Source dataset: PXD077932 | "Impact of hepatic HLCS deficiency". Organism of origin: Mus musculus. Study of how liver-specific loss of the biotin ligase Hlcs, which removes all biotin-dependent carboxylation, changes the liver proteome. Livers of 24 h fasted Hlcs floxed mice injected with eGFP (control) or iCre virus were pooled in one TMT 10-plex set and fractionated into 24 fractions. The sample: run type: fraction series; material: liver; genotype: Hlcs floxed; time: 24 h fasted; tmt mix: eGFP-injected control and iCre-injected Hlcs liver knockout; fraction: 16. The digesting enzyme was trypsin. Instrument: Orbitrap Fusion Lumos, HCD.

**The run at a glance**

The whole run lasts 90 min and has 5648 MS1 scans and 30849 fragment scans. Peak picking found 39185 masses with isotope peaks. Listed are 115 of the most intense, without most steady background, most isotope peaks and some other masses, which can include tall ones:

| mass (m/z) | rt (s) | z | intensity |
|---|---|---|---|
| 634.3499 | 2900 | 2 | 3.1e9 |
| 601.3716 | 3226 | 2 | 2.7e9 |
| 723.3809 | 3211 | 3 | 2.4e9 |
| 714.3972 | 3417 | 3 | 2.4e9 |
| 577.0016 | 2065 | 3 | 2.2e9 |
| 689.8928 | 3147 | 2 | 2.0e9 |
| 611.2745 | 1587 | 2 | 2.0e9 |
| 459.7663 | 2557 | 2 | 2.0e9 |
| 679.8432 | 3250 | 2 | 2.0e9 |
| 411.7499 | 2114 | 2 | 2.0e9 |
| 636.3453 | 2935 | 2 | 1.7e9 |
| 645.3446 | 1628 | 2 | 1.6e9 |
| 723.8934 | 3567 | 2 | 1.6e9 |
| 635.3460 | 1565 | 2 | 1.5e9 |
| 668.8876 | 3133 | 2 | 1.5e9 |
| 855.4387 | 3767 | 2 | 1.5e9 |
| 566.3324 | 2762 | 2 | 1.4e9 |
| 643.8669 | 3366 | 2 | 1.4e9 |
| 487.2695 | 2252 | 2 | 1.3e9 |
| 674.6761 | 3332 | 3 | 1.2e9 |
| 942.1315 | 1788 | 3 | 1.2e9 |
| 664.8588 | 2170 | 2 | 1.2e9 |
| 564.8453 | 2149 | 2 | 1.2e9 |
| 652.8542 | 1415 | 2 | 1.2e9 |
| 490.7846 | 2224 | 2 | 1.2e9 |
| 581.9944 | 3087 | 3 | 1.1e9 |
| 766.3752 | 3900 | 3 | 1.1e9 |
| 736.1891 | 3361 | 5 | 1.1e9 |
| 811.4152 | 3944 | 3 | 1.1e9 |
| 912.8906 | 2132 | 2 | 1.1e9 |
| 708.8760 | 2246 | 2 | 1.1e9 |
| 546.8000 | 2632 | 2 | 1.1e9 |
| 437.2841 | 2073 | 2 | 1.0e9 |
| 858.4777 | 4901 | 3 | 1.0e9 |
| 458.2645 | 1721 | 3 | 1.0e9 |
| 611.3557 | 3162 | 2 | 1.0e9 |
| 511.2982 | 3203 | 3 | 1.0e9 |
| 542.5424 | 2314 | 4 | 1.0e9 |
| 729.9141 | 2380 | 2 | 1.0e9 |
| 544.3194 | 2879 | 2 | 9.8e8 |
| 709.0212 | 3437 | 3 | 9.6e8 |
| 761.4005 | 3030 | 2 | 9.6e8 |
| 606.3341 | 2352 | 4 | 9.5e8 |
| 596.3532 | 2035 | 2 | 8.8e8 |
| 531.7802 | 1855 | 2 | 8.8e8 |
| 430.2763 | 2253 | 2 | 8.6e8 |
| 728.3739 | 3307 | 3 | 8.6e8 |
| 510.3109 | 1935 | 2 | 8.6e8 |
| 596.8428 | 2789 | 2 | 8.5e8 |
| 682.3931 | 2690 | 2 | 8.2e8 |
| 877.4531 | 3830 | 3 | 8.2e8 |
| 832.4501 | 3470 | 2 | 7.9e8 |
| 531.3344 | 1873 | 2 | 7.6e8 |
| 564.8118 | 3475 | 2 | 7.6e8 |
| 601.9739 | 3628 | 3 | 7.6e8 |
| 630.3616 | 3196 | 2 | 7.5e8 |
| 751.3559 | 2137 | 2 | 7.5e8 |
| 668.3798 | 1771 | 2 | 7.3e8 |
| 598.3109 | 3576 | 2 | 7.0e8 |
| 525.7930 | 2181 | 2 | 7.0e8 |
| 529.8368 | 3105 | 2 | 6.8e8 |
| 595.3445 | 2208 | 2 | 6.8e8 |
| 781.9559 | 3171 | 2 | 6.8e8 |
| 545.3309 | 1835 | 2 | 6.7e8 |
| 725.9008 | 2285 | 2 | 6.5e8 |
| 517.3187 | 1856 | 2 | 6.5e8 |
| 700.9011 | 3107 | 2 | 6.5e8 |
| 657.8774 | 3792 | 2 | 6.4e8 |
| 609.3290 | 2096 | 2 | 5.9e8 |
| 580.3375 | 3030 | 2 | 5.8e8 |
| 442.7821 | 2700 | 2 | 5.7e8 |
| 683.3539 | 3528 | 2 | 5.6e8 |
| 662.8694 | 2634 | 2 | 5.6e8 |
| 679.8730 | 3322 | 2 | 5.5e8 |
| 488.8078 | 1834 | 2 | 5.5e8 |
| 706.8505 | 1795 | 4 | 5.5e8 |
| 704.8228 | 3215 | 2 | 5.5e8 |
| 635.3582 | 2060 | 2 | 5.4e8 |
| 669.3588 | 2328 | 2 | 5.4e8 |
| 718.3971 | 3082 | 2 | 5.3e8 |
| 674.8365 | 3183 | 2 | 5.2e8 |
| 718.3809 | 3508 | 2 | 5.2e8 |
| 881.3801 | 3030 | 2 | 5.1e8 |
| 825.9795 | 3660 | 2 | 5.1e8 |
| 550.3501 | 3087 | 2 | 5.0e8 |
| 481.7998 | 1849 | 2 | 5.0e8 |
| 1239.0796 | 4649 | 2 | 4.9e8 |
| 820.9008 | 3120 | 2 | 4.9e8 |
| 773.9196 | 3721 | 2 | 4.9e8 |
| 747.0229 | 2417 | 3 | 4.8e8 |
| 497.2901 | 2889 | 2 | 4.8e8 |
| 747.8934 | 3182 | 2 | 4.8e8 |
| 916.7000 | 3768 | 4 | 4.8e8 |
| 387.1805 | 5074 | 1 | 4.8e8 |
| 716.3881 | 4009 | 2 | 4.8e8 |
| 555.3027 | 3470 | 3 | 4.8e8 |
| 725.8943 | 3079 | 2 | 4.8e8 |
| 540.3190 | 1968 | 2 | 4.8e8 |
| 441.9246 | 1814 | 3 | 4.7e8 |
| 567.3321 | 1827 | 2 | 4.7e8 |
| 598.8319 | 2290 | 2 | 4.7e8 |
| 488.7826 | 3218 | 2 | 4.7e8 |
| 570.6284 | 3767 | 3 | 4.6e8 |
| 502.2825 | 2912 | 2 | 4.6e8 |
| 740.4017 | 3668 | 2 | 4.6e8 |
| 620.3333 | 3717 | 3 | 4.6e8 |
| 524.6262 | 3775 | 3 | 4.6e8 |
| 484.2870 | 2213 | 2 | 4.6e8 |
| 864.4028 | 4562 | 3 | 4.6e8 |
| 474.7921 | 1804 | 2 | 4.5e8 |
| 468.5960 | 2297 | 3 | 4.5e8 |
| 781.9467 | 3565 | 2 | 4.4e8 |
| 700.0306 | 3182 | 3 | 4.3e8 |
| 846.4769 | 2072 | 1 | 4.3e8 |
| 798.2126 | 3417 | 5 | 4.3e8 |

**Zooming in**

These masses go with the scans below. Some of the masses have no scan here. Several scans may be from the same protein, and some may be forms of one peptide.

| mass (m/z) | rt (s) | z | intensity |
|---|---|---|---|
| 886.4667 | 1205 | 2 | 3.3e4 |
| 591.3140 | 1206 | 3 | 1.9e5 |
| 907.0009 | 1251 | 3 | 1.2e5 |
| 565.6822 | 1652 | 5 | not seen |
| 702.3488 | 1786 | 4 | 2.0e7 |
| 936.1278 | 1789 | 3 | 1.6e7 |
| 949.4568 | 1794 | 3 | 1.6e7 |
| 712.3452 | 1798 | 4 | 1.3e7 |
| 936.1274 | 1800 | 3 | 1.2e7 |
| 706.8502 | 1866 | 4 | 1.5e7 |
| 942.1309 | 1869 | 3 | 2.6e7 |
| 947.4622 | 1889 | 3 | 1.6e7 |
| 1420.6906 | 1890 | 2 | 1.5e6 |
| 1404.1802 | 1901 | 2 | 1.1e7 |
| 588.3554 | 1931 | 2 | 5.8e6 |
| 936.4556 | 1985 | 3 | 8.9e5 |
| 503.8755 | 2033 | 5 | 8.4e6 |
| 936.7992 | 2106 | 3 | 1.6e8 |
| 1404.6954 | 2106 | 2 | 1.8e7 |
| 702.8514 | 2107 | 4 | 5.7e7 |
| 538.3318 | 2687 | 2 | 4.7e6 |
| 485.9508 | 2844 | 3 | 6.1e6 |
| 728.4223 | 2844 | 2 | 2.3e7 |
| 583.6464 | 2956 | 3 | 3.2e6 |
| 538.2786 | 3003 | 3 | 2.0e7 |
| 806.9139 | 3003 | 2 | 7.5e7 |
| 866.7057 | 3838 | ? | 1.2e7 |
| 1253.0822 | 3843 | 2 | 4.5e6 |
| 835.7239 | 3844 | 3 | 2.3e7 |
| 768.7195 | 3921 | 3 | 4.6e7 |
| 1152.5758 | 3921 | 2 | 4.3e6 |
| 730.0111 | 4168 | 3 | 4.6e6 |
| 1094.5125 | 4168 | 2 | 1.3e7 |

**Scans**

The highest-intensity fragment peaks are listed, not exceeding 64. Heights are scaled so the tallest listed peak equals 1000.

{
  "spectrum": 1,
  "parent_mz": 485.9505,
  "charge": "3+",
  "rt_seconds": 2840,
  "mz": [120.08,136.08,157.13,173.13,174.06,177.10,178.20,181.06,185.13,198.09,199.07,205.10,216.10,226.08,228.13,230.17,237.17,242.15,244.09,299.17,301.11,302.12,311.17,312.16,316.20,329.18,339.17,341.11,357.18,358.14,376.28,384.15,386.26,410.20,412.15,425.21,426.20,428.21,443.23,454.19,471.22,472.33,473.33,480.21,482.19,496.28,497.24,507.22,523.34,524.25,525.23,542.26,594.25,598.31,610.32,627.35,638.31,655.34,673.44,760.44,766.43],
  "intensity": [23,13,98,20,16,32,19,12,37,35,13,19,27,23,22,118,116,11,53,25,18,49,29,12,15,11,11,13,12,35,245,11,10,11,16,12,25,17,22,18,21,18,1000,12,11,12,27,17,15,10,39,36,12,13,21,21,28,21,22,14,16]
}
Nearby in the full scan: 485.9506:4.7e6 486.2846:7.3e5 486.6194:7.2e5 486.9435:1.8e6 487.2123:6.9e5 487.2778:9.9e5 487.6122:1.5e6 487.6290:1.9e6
Best candidate: ALNEGGLQSIPK[TMT6plex] (secure)
Matched peaks: y1 376.28; y2 473.33; y2^2 237.17; y4 673.44; b2 185.13; b3 299.17; b4 428.21; b6 542.26; b7 655.34; b4-18 410.20; b6-18 524.25; b6-17 525.23; b7-17 638.31; a2 157.13; a7 627.35; QS-18 internal 198.09; QS internal 216.10; NE-18 internal 226.08; LN internal 228.13; LQ internal 242.15; NE internal 244.09; NEG internal 301.11; LQS-18 internal 311.17; LQS internal 329.18; LNE-18 internal 339.17; LNE internal 357.18; NEGG internal 358.14; intact tag 230.17

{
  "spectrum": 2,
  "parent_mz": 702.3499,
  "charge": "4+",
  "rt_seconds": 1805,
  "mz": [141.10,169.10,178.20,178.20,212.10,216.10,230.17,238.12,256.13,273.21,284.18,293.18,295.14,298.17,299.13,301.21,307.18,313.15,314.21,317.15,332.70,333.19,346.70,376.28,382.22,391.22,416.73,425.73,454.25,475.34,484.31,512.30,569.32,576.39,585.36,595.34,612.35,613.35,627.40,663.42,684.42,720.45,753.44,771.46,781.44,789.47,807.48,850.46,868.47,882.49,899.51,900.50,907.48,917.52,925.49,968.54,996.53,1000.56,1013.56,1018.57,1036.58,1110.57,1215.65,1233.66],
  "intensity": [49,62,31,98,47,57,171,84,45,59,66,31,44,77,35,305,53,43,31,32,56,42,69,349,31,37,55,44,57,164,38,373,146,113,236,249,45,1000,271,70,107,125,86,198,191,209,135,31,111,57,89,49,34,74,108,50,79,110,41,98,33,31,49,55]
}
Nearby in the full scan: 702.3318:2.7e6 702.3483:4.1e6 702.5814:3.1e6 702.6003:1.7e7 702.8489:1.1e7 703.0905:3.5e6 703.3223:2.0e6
Best candidate: no peptide assigned

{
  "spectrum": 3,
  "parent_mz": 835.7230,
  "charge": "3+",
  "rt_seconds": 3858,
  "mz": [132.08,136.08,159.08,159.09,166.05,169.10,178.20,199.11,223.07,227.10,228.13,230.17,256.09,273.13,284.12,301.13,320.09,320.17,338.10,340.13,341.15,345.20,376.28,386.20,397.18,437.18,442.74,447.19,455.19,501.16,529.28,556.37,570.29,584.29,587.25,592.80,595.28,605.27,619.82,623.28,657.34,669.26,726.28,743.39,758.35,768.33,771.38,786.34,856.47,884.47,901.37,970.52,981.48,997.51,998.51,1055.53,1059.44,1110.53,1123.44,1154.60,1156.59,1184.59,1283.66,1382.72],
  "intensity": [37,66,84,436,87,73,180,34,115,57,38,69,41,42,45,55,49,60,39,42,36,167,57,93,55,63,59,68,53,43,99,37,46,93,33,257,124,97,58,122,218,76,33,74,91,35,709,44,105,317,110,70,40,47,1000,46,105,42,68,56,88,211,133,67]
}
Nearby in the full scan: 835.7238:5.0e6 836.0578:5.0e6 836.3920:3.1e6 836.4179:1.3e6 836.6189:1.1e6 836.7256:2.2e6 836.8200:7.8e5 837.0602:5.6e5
Best candidate: [TMT6plex]-DPSQNINWVVPEGGGGPAYN[Deamidated]GM[Oxidation] (secure)
Matched peaks: y1 166.05; y2 223.07; y3 338.10; y4 501.16; y6 669.26; y7 726.28; y12 1123.44; b1 345.20; b3 529.28; b4 657.34; b5 771.38; b6 884.47; b7 998.51; b8 1184.59; b9 1283.66; b10 1382.72; y2-64 159.08; y3-18 320.09; y12-64 1059.44; b7-17 981.48; a5 743.39; a6 856.47; a7 970.52; a8 1156.59; PA internal 169.10; PE-28 internal 199.11; PE internal 227.10; NI internal 228.13; NW-28 internal 273.13; PEG internal 284.12; NW internal 301.13; PEGG internal 341.15; PAYN[Deamidated] internal 447.19; PEGGGG internal 455.19; immonium Y 136.08; immonium W 159.09; intact tag 230.17

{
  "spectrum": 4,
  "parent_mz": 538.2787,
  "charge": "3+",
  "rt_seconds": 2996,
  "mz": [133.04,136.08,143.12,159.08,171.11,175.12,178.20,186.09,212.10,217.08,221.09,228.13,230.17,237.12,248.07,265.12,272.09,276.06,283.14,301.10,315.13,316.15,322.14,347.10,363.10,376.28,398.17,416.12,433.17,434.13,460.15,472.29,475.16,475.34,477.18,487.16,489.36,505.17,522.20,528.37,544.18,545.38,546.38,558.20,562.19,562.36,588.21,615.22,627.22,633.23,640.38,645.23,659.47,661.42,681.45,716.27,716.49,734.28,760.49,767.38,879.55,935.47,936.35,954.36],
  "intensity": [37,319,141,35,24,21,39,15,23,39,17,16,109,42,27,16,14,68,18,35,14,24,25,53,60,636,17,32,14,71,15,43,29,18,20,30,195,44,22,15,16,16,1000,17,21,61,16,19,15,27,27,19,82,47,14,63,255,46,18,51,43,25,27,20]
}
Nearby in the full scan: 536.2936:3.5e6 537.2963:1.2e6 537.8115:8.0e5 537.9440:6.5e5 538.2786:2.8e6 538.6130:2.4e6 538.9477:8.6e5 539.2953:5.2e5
Best candidate: ASC[Carbamidomethyl]DAQTYGIGLK[TMT6plex] (secure)
Matched peaks: y1 376.28; y2 489.36; y3 546.38; y4 659.47; y5 716.49; y6 879.55; b2 159.08; b4 434.13; b5 505.17; b6 633.23; b7 734.28; b9 954.36; y3-18 528.37; b3-18 301.10; b4-18 416.12; b5-18 487.16; b6-18 615.22; b7-18 716.27; b9-18 936.35; a5 477.18; GI-28 internal 143.12; GI internal 171.11; YG internal 221.09; GIG internal 228.13; TY-28 internal 237.12; SC[Carbamidomethyl] internal 248.07; TY internal 265.12; C[Carbamidomethyl]D internal 276.06; DAQ internal 315.13; TYG internal 322.14; C[Carbamidomethyl]DA internal 347.10; SC[Carbamidomethyl]D internal 363.10; C[Carbamidomethyl]DAQ internal 475.16; immonium C(cam) 133.04; immonium Y 136.08; intact tag 230.17

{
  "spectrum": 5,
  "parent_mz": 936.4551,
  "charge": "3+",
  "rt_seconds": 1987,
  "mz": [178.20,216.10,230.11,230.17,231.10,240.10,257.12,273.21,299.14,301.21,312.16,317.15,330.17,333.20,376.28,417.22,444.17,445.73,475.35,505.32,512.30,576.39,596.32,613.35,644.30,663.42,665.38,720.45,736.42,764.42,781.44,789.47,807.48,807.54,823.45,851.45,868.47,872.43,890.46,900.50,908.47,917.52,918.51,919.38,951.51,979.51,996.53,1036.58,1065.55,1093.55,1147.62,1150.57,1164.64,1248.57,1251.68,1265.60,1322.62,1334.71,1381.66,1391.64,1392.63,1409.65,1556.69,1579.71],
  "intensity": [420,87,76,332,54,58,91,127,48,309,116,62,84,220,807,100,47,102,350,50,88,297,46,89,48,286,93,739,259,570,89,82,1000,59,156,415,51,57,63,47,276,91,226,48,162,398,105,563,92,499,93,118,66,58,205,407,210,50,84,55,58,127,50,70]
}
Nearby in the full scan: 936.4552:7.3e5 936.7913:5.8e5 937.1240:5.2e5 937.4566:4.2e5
Best candidate: unassigned

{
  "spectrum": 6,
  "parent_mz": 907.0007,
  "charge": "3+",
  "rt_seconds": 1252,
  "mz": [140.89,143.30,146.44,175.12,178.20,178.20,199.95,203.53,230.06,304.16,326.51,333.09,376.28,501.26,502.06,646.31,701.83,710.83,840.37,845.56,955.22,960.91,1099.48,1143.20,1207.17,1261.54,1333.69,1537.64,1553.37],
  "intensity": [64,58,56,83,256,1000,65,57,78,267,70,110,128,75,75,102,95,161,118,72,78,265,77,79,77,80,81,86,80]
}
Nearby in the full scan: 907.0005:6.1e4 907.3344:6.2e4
Best candidate: unassigned

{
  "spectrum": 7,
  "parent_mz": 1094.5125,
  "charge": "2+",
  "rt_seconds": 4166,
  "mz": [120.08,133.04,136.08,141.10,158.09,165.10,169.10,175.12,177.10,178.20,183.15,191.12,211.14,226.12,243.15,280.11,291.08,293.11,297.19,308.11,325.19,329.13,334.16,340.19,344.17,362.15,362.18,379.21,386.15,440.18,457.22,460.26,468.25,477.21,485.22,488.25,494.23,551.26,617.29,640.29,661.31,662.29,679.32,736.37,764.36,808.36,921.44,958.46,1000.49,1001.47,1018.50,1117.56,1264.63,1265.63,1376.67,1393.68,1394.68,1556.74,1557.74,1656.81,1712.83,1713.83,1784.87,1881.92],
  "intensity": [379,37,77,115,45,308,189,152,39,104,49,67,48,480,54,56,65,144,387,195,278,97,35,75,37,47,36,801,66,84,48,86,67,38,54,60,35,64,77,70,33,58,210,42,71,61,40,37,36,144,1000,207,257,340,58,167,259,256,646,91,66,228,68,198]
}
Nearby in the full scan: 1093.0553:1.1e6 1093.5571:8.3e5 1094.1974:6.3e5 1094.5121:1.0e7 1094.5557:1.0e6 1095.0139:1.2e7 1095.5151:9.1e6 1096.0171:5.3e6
Best candidate: FC[Carbamidomethyl]PAGVYEFVPLEQGDGFR (secure)
Matched peaks: y1 175.12; y3 379.21; y4 494.23; y5 551.26; y6 679.32; y7 808.36; y8 921.44; y9 1018.50; y10 1117.56; y11 1264.63; y12 1393.68; y13 1556.74; y15 1712.83; b2 308.11; y1-17 158.09; y3-17 362.18; y4-17 477.21; y6-18 661.31; y6-17 662.29; y9-18 1000.49; y9-17 1001.47; a2 280.11; PA-28 internal 141.10; PA internal 169.10; PL-28 internal 183.15; PL internal 211.14; PAG internal 226.12; YE internal 293.11; PAGV internal 325.19; C[Carbamidomethyl]PA internal 329.13; PLE internal 340.19; C[Carbamidomethyl]PAG internal 386.15; YEF internal 440.18; PLEQ internal 468.25; PAGVY internal 488.25; PAGVYE internal 617.29; PLEQGD internal 640.29; immonium F 120.08; immonium C(cam) 133.04; immonium Y 136.08; y11 13C 1265.63; y12 13C 1394.68

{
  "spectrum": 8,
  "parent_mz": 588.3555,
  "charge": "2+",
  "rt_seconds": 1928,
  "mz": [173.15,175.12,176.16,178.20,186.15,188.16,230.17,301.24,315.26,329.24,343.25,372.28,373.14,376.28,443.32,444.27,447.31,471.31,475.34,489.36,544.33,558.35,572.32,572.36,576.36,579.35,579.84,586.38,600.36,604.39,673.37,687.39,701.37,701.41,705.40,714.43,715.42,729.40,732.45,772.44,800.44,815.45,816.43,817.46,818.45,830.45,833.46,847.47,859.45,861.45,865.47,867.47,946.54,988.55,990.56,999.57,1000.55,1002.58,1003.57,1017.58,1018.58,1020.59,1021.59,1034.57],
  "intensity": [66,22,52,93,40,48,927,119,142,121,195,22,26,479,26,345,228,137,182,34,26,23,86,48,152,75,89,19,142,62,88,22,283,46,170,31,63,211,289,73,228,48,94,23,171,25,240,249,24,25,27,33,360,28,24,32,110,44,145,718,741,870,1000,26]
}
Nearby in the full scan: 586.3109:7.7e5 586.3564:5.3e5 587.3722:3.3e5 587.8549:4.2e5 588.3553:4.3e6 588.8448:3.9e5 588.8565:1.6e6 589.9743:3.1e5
Best candidate: unknown

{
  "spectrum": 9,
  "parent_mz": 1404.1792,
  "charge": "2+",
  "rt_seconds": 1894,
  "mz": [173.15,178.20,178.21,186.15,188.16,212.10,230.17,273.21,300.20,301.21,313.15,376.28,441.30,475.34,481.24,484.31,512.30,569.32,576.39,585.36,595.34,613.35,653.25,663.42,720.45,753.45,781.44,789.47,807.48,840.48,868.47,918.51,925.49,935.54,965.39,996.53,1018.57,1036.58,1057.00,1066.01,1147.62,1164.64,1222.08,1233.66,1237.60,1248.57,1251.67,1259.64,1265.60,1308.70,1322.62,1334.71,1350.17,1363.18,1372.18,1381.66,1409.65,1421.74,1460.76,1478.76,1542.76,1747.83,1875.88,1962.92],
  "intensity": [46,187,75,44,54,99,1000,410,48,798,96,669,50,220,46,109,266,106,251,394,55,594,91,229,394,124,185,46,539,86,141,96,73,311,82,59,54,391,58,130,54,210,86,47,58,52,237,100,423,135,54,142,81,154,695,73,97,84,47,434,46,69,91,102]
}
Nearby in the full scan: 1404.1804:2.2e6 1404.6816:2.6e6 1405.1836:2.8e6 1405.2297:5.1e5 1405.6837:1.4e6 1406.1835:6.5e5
Best candidate: [TMT6plex]-APNTPASGAN[Ammonia-loss]GDGSM[Oxidation]SQTQSGSTVK[TMT6plex] (favoured)
Matched peaks: y1 376.28; y2 475.34; y3 576.39; y4 663.42; y5 720.45; y6 807.48; y7 935.54; y8 1036.58; y9 1164.64; y10 1251.67; y13 1542.76; b1 301.21; b3 512.30; b4 613.35; b6 781.44; b7 868.47; b8 925.49; b9 996.53; b12 1265.60; b13 1322.62; b14 1409.65; y6-18 789.47; y7-17 918.51; y8-18 1018.57; y9-17 1147.62; y10-18 1233.66; y11-64 1334.71; y12-64 1421.74; y13-64 1478.76; y16-64 1747.83; y18-64 1875.88; y19-64 1962.92; b4-18 595.34; b12-17 1248.57; a1 273.21; a3 484.31; a4 585.36; a6 753.45; a7 840.48; a12 1237.60; a14 1381.66; prec-64^2 1372.18; PN internal 212.10; PNT internal 313.15; PNTPA internal 481.24; intact tag 230.17

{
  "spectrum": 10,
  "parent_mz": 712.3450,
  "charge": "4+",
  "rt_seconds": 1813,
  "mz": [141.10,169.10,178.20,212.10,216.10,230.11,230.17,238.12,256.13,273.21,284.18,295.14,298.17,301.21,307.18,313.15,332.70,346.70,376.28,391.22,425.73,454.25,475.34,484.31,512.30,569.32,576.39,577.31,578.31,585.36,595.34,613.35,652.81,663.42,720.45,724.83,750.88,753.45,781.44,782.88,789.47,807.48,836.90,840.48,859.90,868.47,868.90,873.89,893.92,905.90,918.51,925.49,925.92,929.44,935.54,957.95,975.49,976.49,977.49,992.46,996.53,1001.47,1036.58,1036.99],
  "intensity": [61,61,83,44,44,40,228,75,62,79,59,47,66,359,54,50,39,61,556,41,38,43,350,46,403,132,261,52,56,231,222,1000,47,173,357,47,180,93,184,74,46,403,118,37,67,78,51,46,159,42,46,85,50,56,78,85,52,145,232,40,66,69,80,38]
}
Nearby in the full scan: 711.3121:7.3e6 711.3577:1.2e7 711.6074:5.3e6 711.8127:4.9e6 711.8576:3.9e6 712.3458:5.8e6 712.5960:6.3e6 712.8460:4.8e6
Best candidate: [TMT6plex]-APNTPASGANGDGSM[Oxidation]SQTQSGSTVK[TMT6plex] + a sodium ion in place of a proton (+21.982 Da) (site open) (probable)
Matched peaks: y1 376.28; y2 475.34; y3 576.39; y4 663.42; y5 720.45; y6 807.48; y7 935.54; y8 1036.58; y15^2 868.90; y16^2 925.92; b1 301.21; b3 512.30; b4 613.35; b6 781.44; b7 868.47; b8 925.49; b9 996.53; y6-18 789.47; y7-17 918.51; y15-64^2 836.90; y15-18^2 859.90; y16-64^2 893.92; b4-18 595.34; a1 273.21; a3 484.31; a4 585.36; a6 753.45; a7 840.48; PA-28 internal 141.10; PA internal 169.10; PN internal 212.10; NT internal 216.10; QT internal 230.11; PAS-18 internal 238.12; PAS internal 256.13; PNT-18 internal 295.14; PNT internal 313.15; intact tag 230.17

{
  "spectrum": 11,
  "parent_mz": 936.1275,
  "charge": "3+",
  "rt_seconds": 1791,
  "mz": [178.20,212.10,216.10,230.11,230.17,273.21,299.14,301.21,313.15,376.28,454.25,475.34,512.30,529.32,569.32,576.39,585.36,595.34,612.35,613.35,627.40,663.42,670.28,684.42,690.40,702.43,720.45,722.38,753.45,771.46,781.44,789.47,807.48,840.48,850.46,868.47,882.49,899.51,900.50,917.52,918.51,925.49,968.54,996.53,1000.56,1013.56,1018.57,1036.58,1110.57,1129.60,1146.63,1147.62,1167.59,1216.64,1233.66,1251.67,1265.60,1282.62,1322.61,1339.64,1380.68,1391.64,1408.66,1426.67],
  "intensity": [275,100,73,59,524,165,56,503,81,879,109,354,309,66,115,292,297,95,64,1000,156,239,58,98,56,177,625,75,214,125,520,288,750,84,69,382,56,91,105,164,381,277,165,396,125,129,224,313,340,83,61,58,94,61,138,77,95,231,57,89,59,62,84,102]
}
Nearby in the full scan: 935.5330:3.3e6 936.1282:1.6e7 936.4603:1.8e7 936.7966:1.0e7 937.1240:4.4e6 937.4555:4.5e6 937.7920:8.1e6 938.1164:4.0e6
Best candidate: unassigned

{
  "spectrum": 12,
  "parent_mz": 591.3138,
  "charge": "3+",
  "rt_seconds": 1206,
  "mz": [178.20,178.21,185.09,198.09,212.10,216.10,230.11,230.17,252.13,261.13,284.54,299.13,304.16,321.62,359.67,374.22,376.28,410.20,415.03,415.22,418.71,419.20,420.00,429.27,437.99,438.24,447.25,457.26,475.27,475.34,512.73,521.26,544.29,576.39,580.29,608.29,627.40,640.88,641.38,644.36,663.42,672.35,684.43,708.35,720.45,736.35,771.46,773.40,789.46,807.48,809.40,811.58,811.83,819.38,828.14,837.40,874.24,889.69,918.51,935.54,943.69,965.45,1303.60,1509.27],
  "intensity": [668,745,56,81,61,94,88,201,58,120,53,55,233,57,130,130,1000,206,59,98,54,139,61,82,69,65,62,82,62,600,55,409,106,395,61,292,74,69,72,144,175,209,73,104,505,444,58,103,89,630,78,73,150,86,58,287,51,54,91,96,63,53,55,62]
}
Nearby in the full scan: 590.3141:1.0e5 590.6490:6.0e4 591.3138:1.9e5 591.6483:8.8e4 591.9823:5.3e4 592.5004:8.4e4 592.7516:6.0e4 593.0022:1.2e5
Against scan 10, this peptide measures about 1074.43 Da lighter. Shared peaks include scan 10's y1, y2, y3, y4, y5, y6 and y7.
Best candidate: [TMT6plex]-GSM[Oxidation]SQTQSGSTVK[TMT6plex] (secure)
Matched peaks: y1 376.28; y2 475.34; y3 576.39; y4 663.42; y5 720.45; y6 807.48; y7 935.54; b2 374.22; b3 521.26; b4 608.29; b5 736.35; b6 837.40; b7 965.45; y6-18 789.46; y7-17 918.51; b3-64 457.26; b4-64 544.29; b5-64 672.35; b6-64 773.40; b6-18 819.38; a4 580.29; a5 708.35; a6 809.40; SQ-18 internal 198.09; QT-18 internal 212.10; SQ internal 216.10; QT internal 230.11; intact tag 230.17

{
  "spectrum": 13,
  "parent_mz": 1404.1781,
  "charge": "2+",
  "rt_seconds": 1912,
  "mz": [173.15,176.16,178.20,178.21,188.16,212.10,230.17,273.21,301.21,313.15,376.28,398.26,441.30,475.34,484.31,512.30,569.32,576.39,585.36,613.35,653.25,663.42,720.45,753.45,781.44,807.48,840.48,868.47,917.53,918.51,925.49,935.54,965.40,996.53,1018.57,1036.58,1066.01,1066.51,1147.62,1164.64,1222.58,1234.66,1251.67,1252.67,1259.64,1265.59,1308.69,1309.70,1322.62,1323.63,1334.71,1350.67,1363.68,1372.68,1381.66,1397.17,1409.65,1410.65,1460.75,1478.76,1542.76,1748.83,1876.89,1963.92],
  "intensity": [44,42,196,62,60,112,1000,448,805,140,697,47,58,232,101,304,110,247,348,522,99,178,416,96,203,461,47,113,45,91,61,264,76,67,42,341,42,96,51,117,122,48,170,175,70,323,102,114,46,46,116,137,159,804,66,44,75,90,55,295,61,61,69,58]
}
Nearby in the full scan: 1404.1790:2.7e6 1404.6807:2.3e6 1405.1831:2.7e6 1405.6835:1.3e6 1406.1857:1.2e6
Relative to scan 10, this peptide measures about 39.01 Da lighter. The peaks in common include scan 10's y1, y2, y3, y4, y5, y6, y7 and y8.
Best candidate: [TMT6plex]-APNTPASGAN[Ammonia-loss]GDGSM[Oxidation]SQTQSGSTVK[TMT6plex] (favoured)
Matched peaks: y1 376.28; y2 475.34; y3 576.39; y4 663.42; y5 720.45; y6 807.48; y7 935.54; y8 1036.58; y9 1164.64; y10 1251.67; y13 1542.76; b1 301.21; b2 398.26; b3 512.30; b4 613.35; b6 781.44; b7 868.47; b8 925.49; b9 996.53; b12 1265.59; b13 1322.62; b14 1409.65; y7-18 917.53; y7-17 918.51; y8-18 1018.57; y9-17 1147.62; y11-64 1334.71; y13-64 1478.76; a1 273.21; a3 484.31; a4 585.36; a6 753.45; a7 840.48; a14 1381.66; PN internal 212.10; PNT internal 313.15; intact tag 230.17; y10 13C 1252.67; b13 13C 1323.63; b14 13C 1410.65

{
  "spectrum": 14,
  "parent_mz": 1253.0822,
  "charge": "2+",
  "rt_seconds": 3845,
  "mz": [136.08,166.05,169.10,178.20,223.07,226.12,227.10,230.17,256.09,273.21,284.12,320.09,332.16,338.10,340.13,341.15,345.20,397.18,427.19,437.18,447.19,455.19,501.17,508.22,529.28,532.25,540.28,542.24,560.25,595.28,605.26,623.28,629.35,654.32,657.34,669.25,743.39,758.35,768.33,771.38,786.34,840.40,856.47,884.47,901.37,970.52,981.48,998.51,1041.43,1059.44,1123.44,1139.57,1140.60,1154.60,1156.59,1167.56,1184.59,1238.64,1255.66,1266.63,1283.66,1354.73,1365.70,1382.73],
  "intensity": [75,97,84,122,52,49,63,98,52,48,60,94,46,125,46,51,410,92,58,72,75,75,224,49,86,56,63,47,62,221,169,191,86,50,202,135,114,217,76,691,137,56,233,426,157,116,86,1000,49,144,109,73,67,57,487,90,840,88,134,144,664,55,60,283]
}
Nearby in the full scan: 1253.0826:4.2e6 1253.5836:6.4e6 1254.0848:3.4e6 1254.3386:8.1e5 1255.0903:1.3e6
Same neutral mass as scan 3, at another charge and at about the same time. Recurring here: that scan's b9, b10, y1, y2, y3, y4, y6 and y12.
Best candidate: [TMT6plex]-DPSQNINWVVPEGGGGPAYN[Deamidated]GM[Oxidation] (secure)
Matched peaks: y1 166.05; y2 223.07; y3 338.10; y4 501.17; y6 669.25; y12 1123.44; b1 345.20; b3 529.28; b4 657.34; b5 771.38; b6 884.47; b7 998.51; b8 1184.59; b9 1283.66; b10 1382.73; y3-18 320.09; y12-64 1059.44; b7-17 981.48; b8-17 1167.56; b9-17 1266.63; b10-17 1365.70; a4 629.35; a5 743.39; a6 856.47; a7 970.52; a8 1156.59; a9 1255.66; a10 1354.73; PA internal 169.10; GPA internal 226.12; PE internal 227.10; PEG internal 284.12; PAY internal 332.16; PEGG internal 341.15; PSQN internal 427.19; PAYN[Deamidated] internal 447.19; PEGGGG internal 455.19; PSQNI internal 540.28; PSQNIN internal 654.32; immonium Y 136.08; intact tag 230.17

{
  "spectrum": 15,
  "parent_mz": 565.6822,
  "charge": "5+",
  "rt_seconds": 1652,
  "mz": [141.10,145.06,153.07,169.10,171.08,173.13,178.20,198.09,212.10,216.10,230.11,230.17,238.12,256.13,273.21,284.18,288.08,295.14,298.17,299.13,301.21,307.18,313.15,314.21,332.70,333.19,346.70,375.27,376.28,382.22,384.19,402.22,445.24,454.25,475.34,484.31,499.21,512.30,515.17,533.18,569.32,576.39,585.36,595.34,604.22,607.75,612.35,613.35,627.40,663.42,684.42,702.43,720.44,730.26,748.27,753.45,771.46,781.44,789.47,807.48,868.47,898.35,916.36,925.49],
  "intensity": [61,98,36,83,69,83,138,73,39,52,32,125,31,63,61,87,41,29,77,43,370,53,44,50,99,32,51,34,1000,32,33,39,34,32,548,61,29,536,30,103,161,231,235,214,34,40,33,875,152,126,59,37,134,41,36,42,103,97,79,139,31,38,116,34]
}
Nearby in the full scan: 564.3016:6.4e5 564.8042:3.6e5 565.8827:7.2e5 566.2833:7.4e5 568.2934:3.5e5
Relative to scan 10, this peptide measures about 21.98 Da lighter. The peaks in common include scan 10's b7, b8, y1, y2, y3, y4, y5 and y6.
Best candidate: [TMT6plex]-APNTPASGANGDGSM[Oxidation]SQTQSGSTVK[TMT6plex] (secure)
Matched peaks: y1 376.28; y2 475.34; y3 576.39; y4 663.42; y5 720.44; y6 807.48; b1 301.21; b3 512.30; b4 613.35; b6 781.44; b7 868.47; b8 925.49; y5-18 702.43; y6-18 789.47; b4-18 595.34; a1 273.21; a3 484.31; a4 585.36; a6 753.45; PA-28 internal 141.10; SG internal 145.06; PA internal 169.10; NT-18 internal 198.09; PN internal 212.10; NT internal 216.10; QT internal 230.11; PAS-18 internal 238.12; PAS internal 256.13; PNT-18 internal 295.14; PNT internal 313.15; NTPA internal 384.19; intact tag 230.17

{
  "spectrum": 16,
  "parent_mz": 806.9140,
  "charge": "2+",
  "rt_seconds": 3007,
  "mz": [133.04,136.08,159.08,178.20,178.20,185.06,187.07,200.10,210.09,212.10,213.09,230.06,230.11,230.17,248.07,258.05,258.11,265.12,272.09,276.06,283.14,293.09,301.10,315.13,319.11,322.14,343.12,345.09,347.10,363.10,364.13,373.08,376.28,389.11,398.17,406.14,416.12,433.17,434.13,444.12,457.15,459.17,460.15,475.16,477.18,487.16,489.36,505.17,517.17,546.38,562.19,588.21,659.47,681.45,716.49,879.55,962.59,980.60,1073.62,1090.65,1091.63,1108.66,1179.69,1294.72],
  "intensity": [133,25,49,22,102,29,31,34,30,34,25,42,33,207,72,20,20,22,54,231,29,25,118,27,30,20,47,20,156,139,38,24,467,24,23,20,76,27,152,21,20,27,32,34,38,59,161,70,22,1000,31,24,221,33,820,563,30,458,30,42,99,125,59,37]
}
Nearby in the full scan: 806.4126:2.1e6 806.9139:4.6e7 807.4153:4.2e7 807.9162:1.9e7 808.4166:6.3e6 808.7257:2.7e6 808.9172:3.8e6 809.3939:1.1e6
The same neutral mass as scan 4, at another charge and at about the same time. The peaks in common include scan 4's b4, b5, y1, y2, y3, y4, y5 and y6.
Best candidate: ASC[Carbamidomethyl]DAQTYGIGLK[TMT6plex] (secure)
Matched peaks: y1 376.28; y2 489.36; y3 546.38; y4 659.47; y5 716.49; y6 879.55; y7 980.60; y8 1108.66; y9 1179.69; y10 1294.72; b2 159.08; b3 319.11; b4 434.13; b5 505.17; y7-18 962.59; y8-18 1090.65; y8-17 1091.63; b3-18 301.10; b4-18 416.12; b5-18 487.16; a4 406.14; a5 477.18; DA internal 187.07; AQ internal 200.10; QT-18 internal 212.10; SC[Carbamidomethyl]-18 internal 230.06; QT internal 230.11; SC[Carbamidomethyl] internal 248.07; TY internal 265.12; C[Carbamidomethyl]D internal 276.06; DAQ internal 315.13; TYG internal 322.14; SC[Carbamidomethyl]D-18 internal 345.09; C[Carbamidomethyl]DA internal 347.10; SC[Carbamidomethyl]D internal 363.10; C[Carbamidomethyl]DAQ internal 475.16; immonium C(cam) 133.04; immonium Y 136.08; intact tag 230.17

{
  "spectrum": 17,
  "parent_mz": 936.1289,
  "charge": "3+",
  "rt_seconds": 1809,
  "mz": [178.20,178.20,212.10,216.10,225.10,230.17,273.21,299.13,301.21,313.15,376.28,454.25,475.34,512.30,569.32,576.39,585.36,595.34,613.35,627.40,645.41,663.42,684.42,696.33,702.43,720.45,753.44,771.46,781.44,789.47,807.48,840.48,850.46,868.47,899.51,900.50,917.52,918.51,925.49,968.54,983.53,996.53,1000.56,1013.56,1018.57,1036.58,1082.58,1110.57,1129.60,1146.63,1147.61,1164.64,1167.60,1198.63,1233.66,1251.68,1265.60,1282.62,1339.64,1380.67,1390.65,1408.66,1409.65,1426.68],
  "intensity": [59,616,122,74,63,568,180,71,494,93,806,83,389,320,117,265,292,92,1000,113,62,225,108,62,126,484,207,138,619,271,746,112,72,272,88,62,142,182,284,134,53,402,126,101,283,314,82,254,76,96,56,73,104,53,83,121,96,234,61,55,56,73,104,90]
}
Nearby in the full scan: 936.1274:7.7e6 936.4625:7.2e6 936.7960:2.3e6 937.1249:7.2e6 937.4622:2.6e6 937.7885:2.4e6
Best candidate: unassigned

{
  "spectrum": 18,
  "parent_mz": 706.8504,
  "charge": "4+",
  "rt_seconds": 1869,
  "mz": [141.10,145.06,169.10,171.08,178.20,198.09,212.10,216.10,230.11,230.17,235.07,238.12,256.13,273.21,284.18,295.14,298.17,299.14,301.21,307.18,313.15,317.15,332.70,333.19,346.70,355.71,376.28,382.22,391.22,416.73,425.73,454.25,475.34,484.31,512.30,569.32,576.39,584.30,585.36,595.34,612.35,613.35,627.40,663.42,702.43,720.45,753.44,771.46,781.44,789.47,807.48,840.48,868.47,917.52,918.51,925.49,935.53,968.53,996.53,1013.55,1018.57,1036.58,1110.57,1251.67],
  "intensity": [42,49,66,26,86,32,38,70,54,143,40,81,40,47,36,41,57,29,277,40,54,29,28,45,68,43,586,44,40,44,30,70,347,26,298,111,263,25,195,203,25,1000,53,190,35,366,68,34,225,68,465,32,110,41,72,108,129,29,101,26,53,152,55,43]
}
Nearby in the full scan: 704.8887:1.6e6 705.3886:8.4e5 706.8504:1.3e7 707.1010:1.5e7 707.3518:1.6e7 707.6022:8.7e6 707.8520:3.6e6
The same neutral mass as scan 15, in a different charge state, but 4 min later. The peaks in common include scan 15's b7, b8, y1, y2, y3, y4, y5 and y6.
Best candidate: [TMT6plex]-APNTPASGANGDGSM[Oxidation]SQTQSGSTVK[TMT6plex] (secure)
Matched peaks: y1 376.28; y2 475.34; y3 576.39; y4 663.42; y5 720.45; y6 807.48; y7 935.53; y8 1036.58; y10 1251.67; b1 301.21; b3 512.30; b4 613.35; b6 781.44; b7 868.47; b8 925.49; b9 996.53; b10 1110.57; y5-18 702.43; y6-18 789.47; y7-18 917.52; y7-17 918.51; y8-18 1018.57; b4-18 595.34; a1 273.21; a3 484.31; a4 585.36; a6 753.44; a7 840.48; a9 968.53; PA-28 internal 141.10; SG internal 145.06; PA internal 169.10; NT-18 internal 198.09; PN internal 212.10; NT internal 216.10; QT internal 230.11; SM[Oxidation] internal 235.07; PAS-18 internal 238.12; PAS internal 256.13; PNT-18 internal 295.14; SQT-18 internal 299.14; PNT internal 313.15; SQT internal 317.15; intact tag 230.17

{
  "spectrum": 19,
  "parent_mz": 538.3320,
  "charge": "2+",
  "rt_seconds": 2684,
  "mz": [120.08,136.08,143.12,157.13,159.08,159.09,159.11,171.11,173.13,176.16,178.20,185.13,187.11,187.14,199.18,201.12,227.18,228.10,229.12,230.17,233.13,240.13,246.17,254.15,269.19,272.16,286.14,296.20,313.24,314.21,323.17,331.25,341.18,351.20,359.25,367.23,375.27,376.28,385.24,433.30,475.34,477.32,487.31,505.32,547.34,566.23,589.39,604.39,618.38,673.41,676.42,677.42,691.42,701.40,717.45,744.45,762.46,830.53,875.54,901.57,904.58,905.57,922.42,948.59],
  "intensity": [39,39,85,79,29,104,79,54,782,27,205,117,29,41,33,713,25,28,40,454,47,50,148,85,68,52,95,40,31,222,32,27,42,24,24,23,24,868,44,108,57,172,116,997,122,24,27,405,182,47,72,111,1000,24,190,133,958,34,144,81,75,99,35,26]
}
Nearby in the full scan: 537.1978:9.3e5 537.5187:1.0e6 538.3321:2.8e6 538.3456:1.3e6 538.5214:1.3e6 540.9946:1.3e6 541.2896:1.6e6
Best candidate: SLIASVEK[TMT6plex] (secure)
Matched peaks: y1 376.28; y2 505.32; y3 604.39; y4 691.42; y5 762.46; y6 875.54; b2 201.12; b3 314.21; b4 385.24; y1-17 359.25; y2-18 487.31; y4-18 673.41; y5-18 744.45; b3-18 296.20; b4-18 367.23; a2 173.13; IA-28 internal 157.13; AS internal 159.08; SV-28 internal 159.11; IA internal 185.13; SV internal 187.11; LI-28 internal 199.18; LI internal 227.18; VE internal 229.12; IAS-18 internal 254.15; IAS internal 272.16; intact tag 230.17

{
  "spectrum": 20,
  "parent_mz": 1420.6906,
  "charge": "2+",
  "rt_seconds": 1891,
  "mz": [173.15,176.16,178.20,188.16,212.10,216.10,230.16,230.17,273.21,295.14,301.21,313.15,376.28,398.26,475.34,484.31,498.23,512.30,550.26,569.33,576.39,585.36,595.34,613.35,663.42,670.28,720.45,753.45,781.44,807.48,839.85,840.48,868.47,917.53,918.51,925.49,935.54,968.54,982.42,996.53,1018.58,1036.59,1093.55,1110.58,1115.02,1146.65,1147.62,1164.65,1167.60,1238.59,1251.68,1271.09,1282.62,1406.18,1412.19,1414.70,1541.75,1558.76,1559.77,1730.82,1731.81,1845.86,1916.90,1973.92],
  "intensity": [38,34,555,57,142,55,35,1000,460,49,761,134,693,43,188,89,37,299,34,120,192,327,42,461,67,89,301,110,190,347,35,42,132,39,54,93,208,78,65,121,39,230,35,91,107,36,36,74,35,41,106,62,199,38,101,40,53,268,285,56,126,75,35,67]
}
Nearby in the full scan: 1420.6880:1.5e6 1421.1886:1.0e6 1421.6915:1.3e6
Against scan 15, the neutral mass is about 15.99 Da heavier. The peaks in common include scan 15's b7, b8, y1, y2, y3, y4, y5 and y6.
Best candidate: [TMT6plex]-APNTPASGANGDGSM[Dioxidation]SQTQSGSTVK[TMT6plex] (probable)
Matched peaks: y1 376.28; y2 475.34; y3 576.39; y4 663.42; y5 720.45; y6 807.48; y7 935.54; y8 1036.59; y9 1164.65; y10 1251.68; y11 1414.70; y13 1558.76; y15 1730.82; b1 301.21; b2 398.26; b3 512.30; b4 613.35; b6 781.44; b7 868.47; b8 925.49; b9 996.53; b10 1110.58; b11 1167.60; b12 1282.62; y7-18 917.53; y7-17 918.51; y8-18 1018.58; y9-17 1147.62; y13-17 1541.75; b4-18 595.34; b10-17 1093.55; a1 273.21; a3 484.31; a4 585.36; a6 753.45; a7 840.48; a9 968.54; prec-17^2 1412.19; PN internal 212.10; NT internal 216.10; PNT-18 internal 295.14; PNT internal 313.15; PASGAN internal 498.23; intact tag 230.17; y13 13C 1559.77

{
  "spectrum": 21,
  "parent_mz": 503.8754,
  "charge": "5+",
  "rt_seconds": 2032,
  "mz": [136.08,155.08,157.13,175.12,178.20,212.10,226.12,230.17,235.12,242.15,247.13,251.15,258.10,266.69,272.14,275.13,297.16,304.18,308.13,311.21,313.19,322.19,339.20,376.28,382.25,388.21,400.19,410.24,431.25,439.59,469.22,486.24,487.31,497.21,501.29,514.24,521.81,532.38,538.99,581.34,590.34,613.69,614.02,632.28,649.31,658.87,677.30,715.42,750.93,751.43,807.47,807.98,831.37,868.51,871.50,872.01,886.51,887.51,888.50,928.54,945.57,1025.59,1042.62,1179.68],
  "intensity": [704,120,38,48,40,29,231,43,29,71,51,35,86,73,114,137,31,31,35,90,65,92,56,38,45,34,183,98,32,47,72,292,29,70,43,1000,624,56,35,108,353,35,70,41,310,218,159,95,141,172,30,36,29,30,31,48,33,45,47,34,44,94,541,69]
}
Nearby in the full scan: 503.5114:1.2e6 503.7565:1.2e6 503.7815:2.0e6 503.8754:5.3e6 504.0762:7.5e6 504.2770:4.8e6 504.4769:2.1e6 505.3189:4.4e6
Best candidate: RDQNYPGAIAIHHPNVAEK[TMT6plex]R (secure)
Matched peaks: y1 175.12; y2 532.38; y2^2 266.69; y6 945.57; y7 1042.62; y7^2 521.81; y8 1179.68; y8^2 590.34; y9^2 658.87; y9^3 439.59; y10^2 715.42; y11^2 750.93; y12^2 807.47; y14^2 871.50; y14^3 581.34; y15^3 613.69; b2 272.14; b3 400.19; b4 514.24; b5 677.30; b7 831.37; y6-17 928.54; y7-17 1025.59; b4-17 497.21; a4 486.24; a5 649.31; PG internal 155.08; PN internal 212.10; PGA internal 226.12; HP internal 235.12; GAI internal 242.15; HH-28 internal 247.13; IH internal 251.15; HH internal 275.13; GAIA internal 313.19; AIH internal 322.19; PGAI internal 339.20; IHH internal 388.21; PGAIA internal 410.24; EK[TMT6plex] internal 487.31; PNVAEK[TMT6plex] internal 868.51; immonium Y 136.08; intact tag 230.17; y15^3 13C 614.02; y11^2 13C 751.43; y12^2 13C 807.98; y14^2 13C 872.01

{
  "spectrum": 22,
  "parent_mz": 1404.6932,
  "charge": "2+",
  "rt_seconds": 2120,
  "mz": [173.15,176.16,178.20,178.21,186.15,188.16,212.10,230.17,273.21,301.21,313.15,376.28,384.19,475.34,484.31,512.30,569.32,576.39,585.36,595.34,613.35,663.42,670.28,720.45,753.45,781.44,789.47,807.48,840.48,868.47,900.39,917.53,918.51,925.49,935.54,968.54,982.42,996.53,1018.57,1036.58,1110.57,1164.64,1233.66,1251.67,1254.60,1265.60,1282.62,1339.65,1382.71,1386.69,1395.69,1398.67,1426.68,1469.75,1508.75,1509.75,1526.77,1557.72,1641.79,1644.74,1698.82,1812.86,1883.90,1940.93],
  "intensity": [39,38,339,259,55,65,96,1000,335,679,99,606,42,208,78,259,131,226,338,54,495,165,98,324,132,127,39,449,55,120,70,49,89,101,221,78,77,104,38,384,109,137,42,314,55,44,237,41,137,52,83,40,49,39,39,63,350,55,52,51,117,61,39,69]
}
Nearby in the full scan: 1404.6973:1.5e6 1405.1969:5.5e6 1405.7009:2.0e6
Relative to scan 18, this peptide measures about 16.00 Da lighter. Shared peaks include scan 18's y2, y3, y4, y5, y6, y7, y8 and y10.
Best candidate: [TMT6plex]-APNTPASGANGDGSMSQTQSGSTVK[TMT6plex] (secure)
Matched peaks: y1 376.28; y2 475.34; y3 576.39; y4 663.42; y5 720.45; y6 807.48; y7 935.54; y8 1036.58; y9 1164.64; y10 1251.67; y11 1382.71; y12 1469.75; y13 1526.77; y14 1641.79; y15 1698.82; y16 1812.86; y17 1883.90; y18 1940.93; y24^2 1254.60; b1 301.21; b3 512.30; b4 613.35; b6 781.44; b7 868.47; b8 925.49; b9 996.53; b10 1110.57; b12 1282.62; b13 1339.65; b14 1426.68; b15 1557.72; b16 1644.74; y6-18 789.47; y7-18 917.53; y7-17 918.51; y8-18 1018.57; y10-18 1233.66; y13-18 1508.75; y13-17 1509.75; b4-18 595.34; b12-17 1265.60; a1 273.21; a3 484.31; a4 585.36; a6 753.45; a7 840.48; a9 968.54; a14 1398.67; prec-18^2 1395.69; PN internal 212.10; PNT internal 313.15; NTPA internal 384.19; intact tag 230.17

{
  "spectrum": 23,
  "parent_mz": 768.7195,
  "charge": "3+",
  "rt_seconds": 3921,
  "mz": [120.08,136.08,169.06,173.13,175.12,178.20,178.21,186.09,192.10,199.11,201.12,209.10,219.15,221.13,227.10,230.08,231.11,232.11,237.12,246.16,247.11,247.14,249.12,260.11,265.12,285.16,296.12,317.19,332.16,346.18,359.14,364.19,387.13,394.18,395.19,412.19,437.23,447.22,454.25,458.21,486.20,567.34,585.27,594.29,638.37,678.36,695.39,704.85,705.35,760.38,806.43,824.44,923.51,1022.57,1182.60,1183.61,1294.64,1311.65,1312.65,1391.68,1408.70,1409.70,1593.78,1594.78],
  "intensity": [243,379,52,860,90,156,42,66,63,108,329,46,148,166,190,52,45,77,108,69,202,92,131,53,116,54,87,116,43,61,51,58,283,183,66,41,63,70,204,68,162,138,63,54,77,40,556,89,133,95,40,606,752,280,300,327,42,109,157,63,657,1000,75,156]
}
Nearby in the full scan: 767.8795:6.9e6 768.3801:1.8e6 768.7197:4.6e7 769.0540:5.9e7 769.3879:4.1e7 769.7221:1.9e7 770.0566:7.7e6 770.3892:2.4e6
Best candidate: TVYTFVGQPEC[Carbamidomethyl]VVEGALHAAR (secure)
Matched peaks: y1 175.12; y2 246.16; y3 317.19; y4 454.25; y5 567.34; y6 638.37; y7 695.39; y8 824.44; y9 923.51; y10 1022.57; y11 1182.60; y12 1311.65; y13 1408.70; y13^2 704.85; y15 1593.78; b2 201.12; b3 364.19; y4-17 437.23; y7-17 678.36; y8-18 806.43; y13-17 1391.68; b3-18 346.18; b4-18 447.22; b5-18 594.29; a2 173.13; GQ internal 186.09; PE-28 internal 199.11; HA internal 209.10; FV-28 internal 219.15; TF-28 internal 221.13; PE internal 227.10; TF-18 internal 231.11; C[Carbamidomethyl]V-28 internal 232.11; YT-28 internal 237.12; YT-18 internal 247.11; FV internal 247.14; TF internal 249.12; C[Carbamidomethyl]V internal 260.11; YT internal 265.12; VGQ internal 285.16; PEC[Carbamidomethyl] internal 387.13; YTF-18 internal 394.18; YTF internal 412.19; PEC[Carbamidomethyl]V internal 486.20; PEC[Carbamidomethyl]VV internal 585.27; immonium F 120.08; immonium Y 136.08; y13^2 13C 705.35; y11 13C 1183.61; y12 13C 1312.65; y13 13C 1409.70

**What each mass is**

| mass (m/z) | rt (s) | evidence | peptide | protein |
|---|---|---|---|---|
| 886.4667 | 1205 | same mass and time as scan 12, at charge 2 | [TMT6plex]-GSM[Oxidation]SQTQSGSTVK[TMT6plex] | Protease 1 (P15636) of Achromobacter lyticus, a contaminant |
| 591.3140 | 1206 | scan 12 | [TMT6plex]-GSM[Oxidation]SQTQSGSTVK[TMT6plex] | Protease 1 (P15636) of Achromobacter lyticus, a contaminant |
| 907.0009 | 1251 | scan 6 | unknown | - |
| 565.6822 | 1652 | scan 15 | [TMT6plex]-APNTPASGANGDGSM[Oxidation]SQTQSGSTVK[TMT6plex] | Protease 1 (P15636) of Achromobacter lyticus, a contaminant |
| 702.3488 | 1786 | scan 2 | unknown | - |
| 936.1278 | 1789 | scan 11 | unknown | - |
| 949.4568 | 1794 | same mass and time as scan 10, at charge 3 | [TMT6plex]-APNTPASGANGDGSM[Oxidation]SQTQSGSTVK[TMT6plex] + a sodium ion in place of a proton (+21.982 Da) (site open) | Protease 1 (P15636) of Achromobacter lyticus, a contaminant |
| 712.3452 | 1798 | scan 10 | [TMT6plex]-APNTPASGANGDGSM[Oxidation]SQTQSGSTVK[TMT6plex] with a sodium ion in place of a proton (+21.982 Da) (unlocalised) | Protease 1 (P15636) of Achromobacter lyticus, a contaminant |
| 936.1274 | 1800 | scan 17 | unknown | - |
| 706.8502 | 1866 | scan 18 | [TMT6plex]-APNTPASGANGDGSM[Oxidation]SQTQSGSTVK[TMT6plex] | Protease 1 (P15636) of Achromobacter lyticus, a contaminant |
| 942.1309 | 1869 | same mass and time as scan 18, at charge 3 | [TMT6plex]-APNTPASGANGDGSM[Oxidation]SQTQSGSTVK[TMT6plex] | Protease 1 (P15636) of Achromobacter lyticus, a contaminant |
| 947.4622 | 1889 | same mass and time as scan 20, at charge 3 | [TMT6plex]-APNTPASGANGDGSM[Dioxidation]SQTQSGSTVK[TMT6plex] | Protease 1 (P15636) of Achromobacter lyticus, a contaminant |
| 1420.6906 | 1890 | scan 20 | [TMT6plex]-APNTPASGANGDGSM[Dioxidation]SQTQSGSTVK[TMT6plex] | Protease 1 (P15636) of Achromobacter lyticus, a contaminant |
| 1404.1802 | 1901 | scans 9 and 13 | [TMT6plex]-APNTPASGAN[Ammonia-loss]GDGSM[Oxidation]SQTQSGSTVK[TMT6plex] (uncertain) | Protease 1 (P15636) of Achromobacter lyticus, a contaminant, if the peptide is right |
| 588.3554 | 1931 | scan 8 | unknown | - |
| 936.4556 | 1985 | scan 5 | unknown | - |
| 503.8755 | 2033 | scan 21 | RDQNYPGAIAIHHPNVAEK[TMT6plex]R | Protease 1 (P15636) of Achromobacter lyticus, a contaminant |
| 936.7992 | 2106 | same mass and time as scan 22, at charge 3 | [TMT6plex]-APNTPASGANGDGSMSQTQSGSTVK[TMT6plex] | Protease 1 (P15636) of Achromobacter lyticus, a contaminant |
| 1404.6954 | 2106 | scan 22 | [TMT6plex]-APNTPASGANGDGSMSQTQSGSTVK[TMT6plex] | Protease 1 (P15636) of Achromobacter lyticus, a contaminant |
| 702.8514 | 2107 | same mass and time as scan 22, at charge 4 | [TMT6plex]-APNTPASGANGDGSMSQTQSGSTVK[TMT6plex] | Protease 1 (P15636) of Achromobacter lyticus, a contaminant |
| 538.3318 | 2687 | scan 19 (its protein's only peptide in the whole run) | SLIASVEK[TMT6plex] | Cul4b (rests on one peptide) |
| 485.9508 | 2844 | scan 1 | ALNEGGLQSIPK[TMT6plex] | Etfdh |
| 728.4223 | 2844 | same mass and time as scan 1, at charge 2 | ALNEGGLQSIPK[TMT6plex] | Etfdh |
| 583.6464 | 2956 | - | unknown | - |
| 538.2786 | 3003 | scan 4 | ASC[Carbamidomethyl]DAQTYGIGLK[TMT6plex] | Etfdh |
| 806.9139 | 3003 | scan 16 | ASC[Carbamidomethyl]DAQTYGIGLK[TMT6plex] | Etfdh |
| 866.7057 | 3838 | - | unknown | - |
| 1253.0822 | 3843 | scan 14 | [TMT6plex]-DPSQNINWVVPEGGGGPAYN[Deamidated]GM[Oxidation] | Etfdh |
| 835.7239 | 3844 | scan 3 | [TMT6plex]-DPSQNINWVVPEGGGGPAYN[Deamidated]GM[Oxidation] | Etfdh |
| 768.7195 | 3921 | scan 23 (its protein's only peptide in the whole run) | TVYTFVGQPEC[Carbamidomethyl]VVEGALHAAR | Ftcd (rests on one peptide) |
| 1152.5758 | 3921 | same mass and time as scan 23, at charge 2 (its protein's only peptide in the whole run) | TVYTFVGQPEC[Carbamidomethyl]VVEGALHAAR | Ftcd (rests on one peptide) |
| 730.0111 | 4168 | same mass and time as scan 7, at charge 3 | FC[Carbamidomethyl]PAGVYEFVPLEQGDGFR | Etfdh |
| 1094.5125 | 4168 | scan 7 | FC[Carbamidomethyl]PAGVYEFVPLEQGDGFR | Etfdh |

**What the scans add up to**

- Scans 1, 3, 4, 7, 14 and 16: 4 peptides of Electron transfer flavoprotein-ubiquinone oxidoreductase, mitochondrial (Etfdh, Q921G7). These scans cover residues 263-275, 364-375, 559-577 and 595-616 of its 616 residues.
- Scans 10, 12, 15, 18, 20, 21 and 22: 3 peptides of Protease 1 (P15636, Achromobacter lyticus), a common contaminant. These scans cover residues 287-311 and 342-361 of its 653 residues. Scans 9 and 13 may belong here too.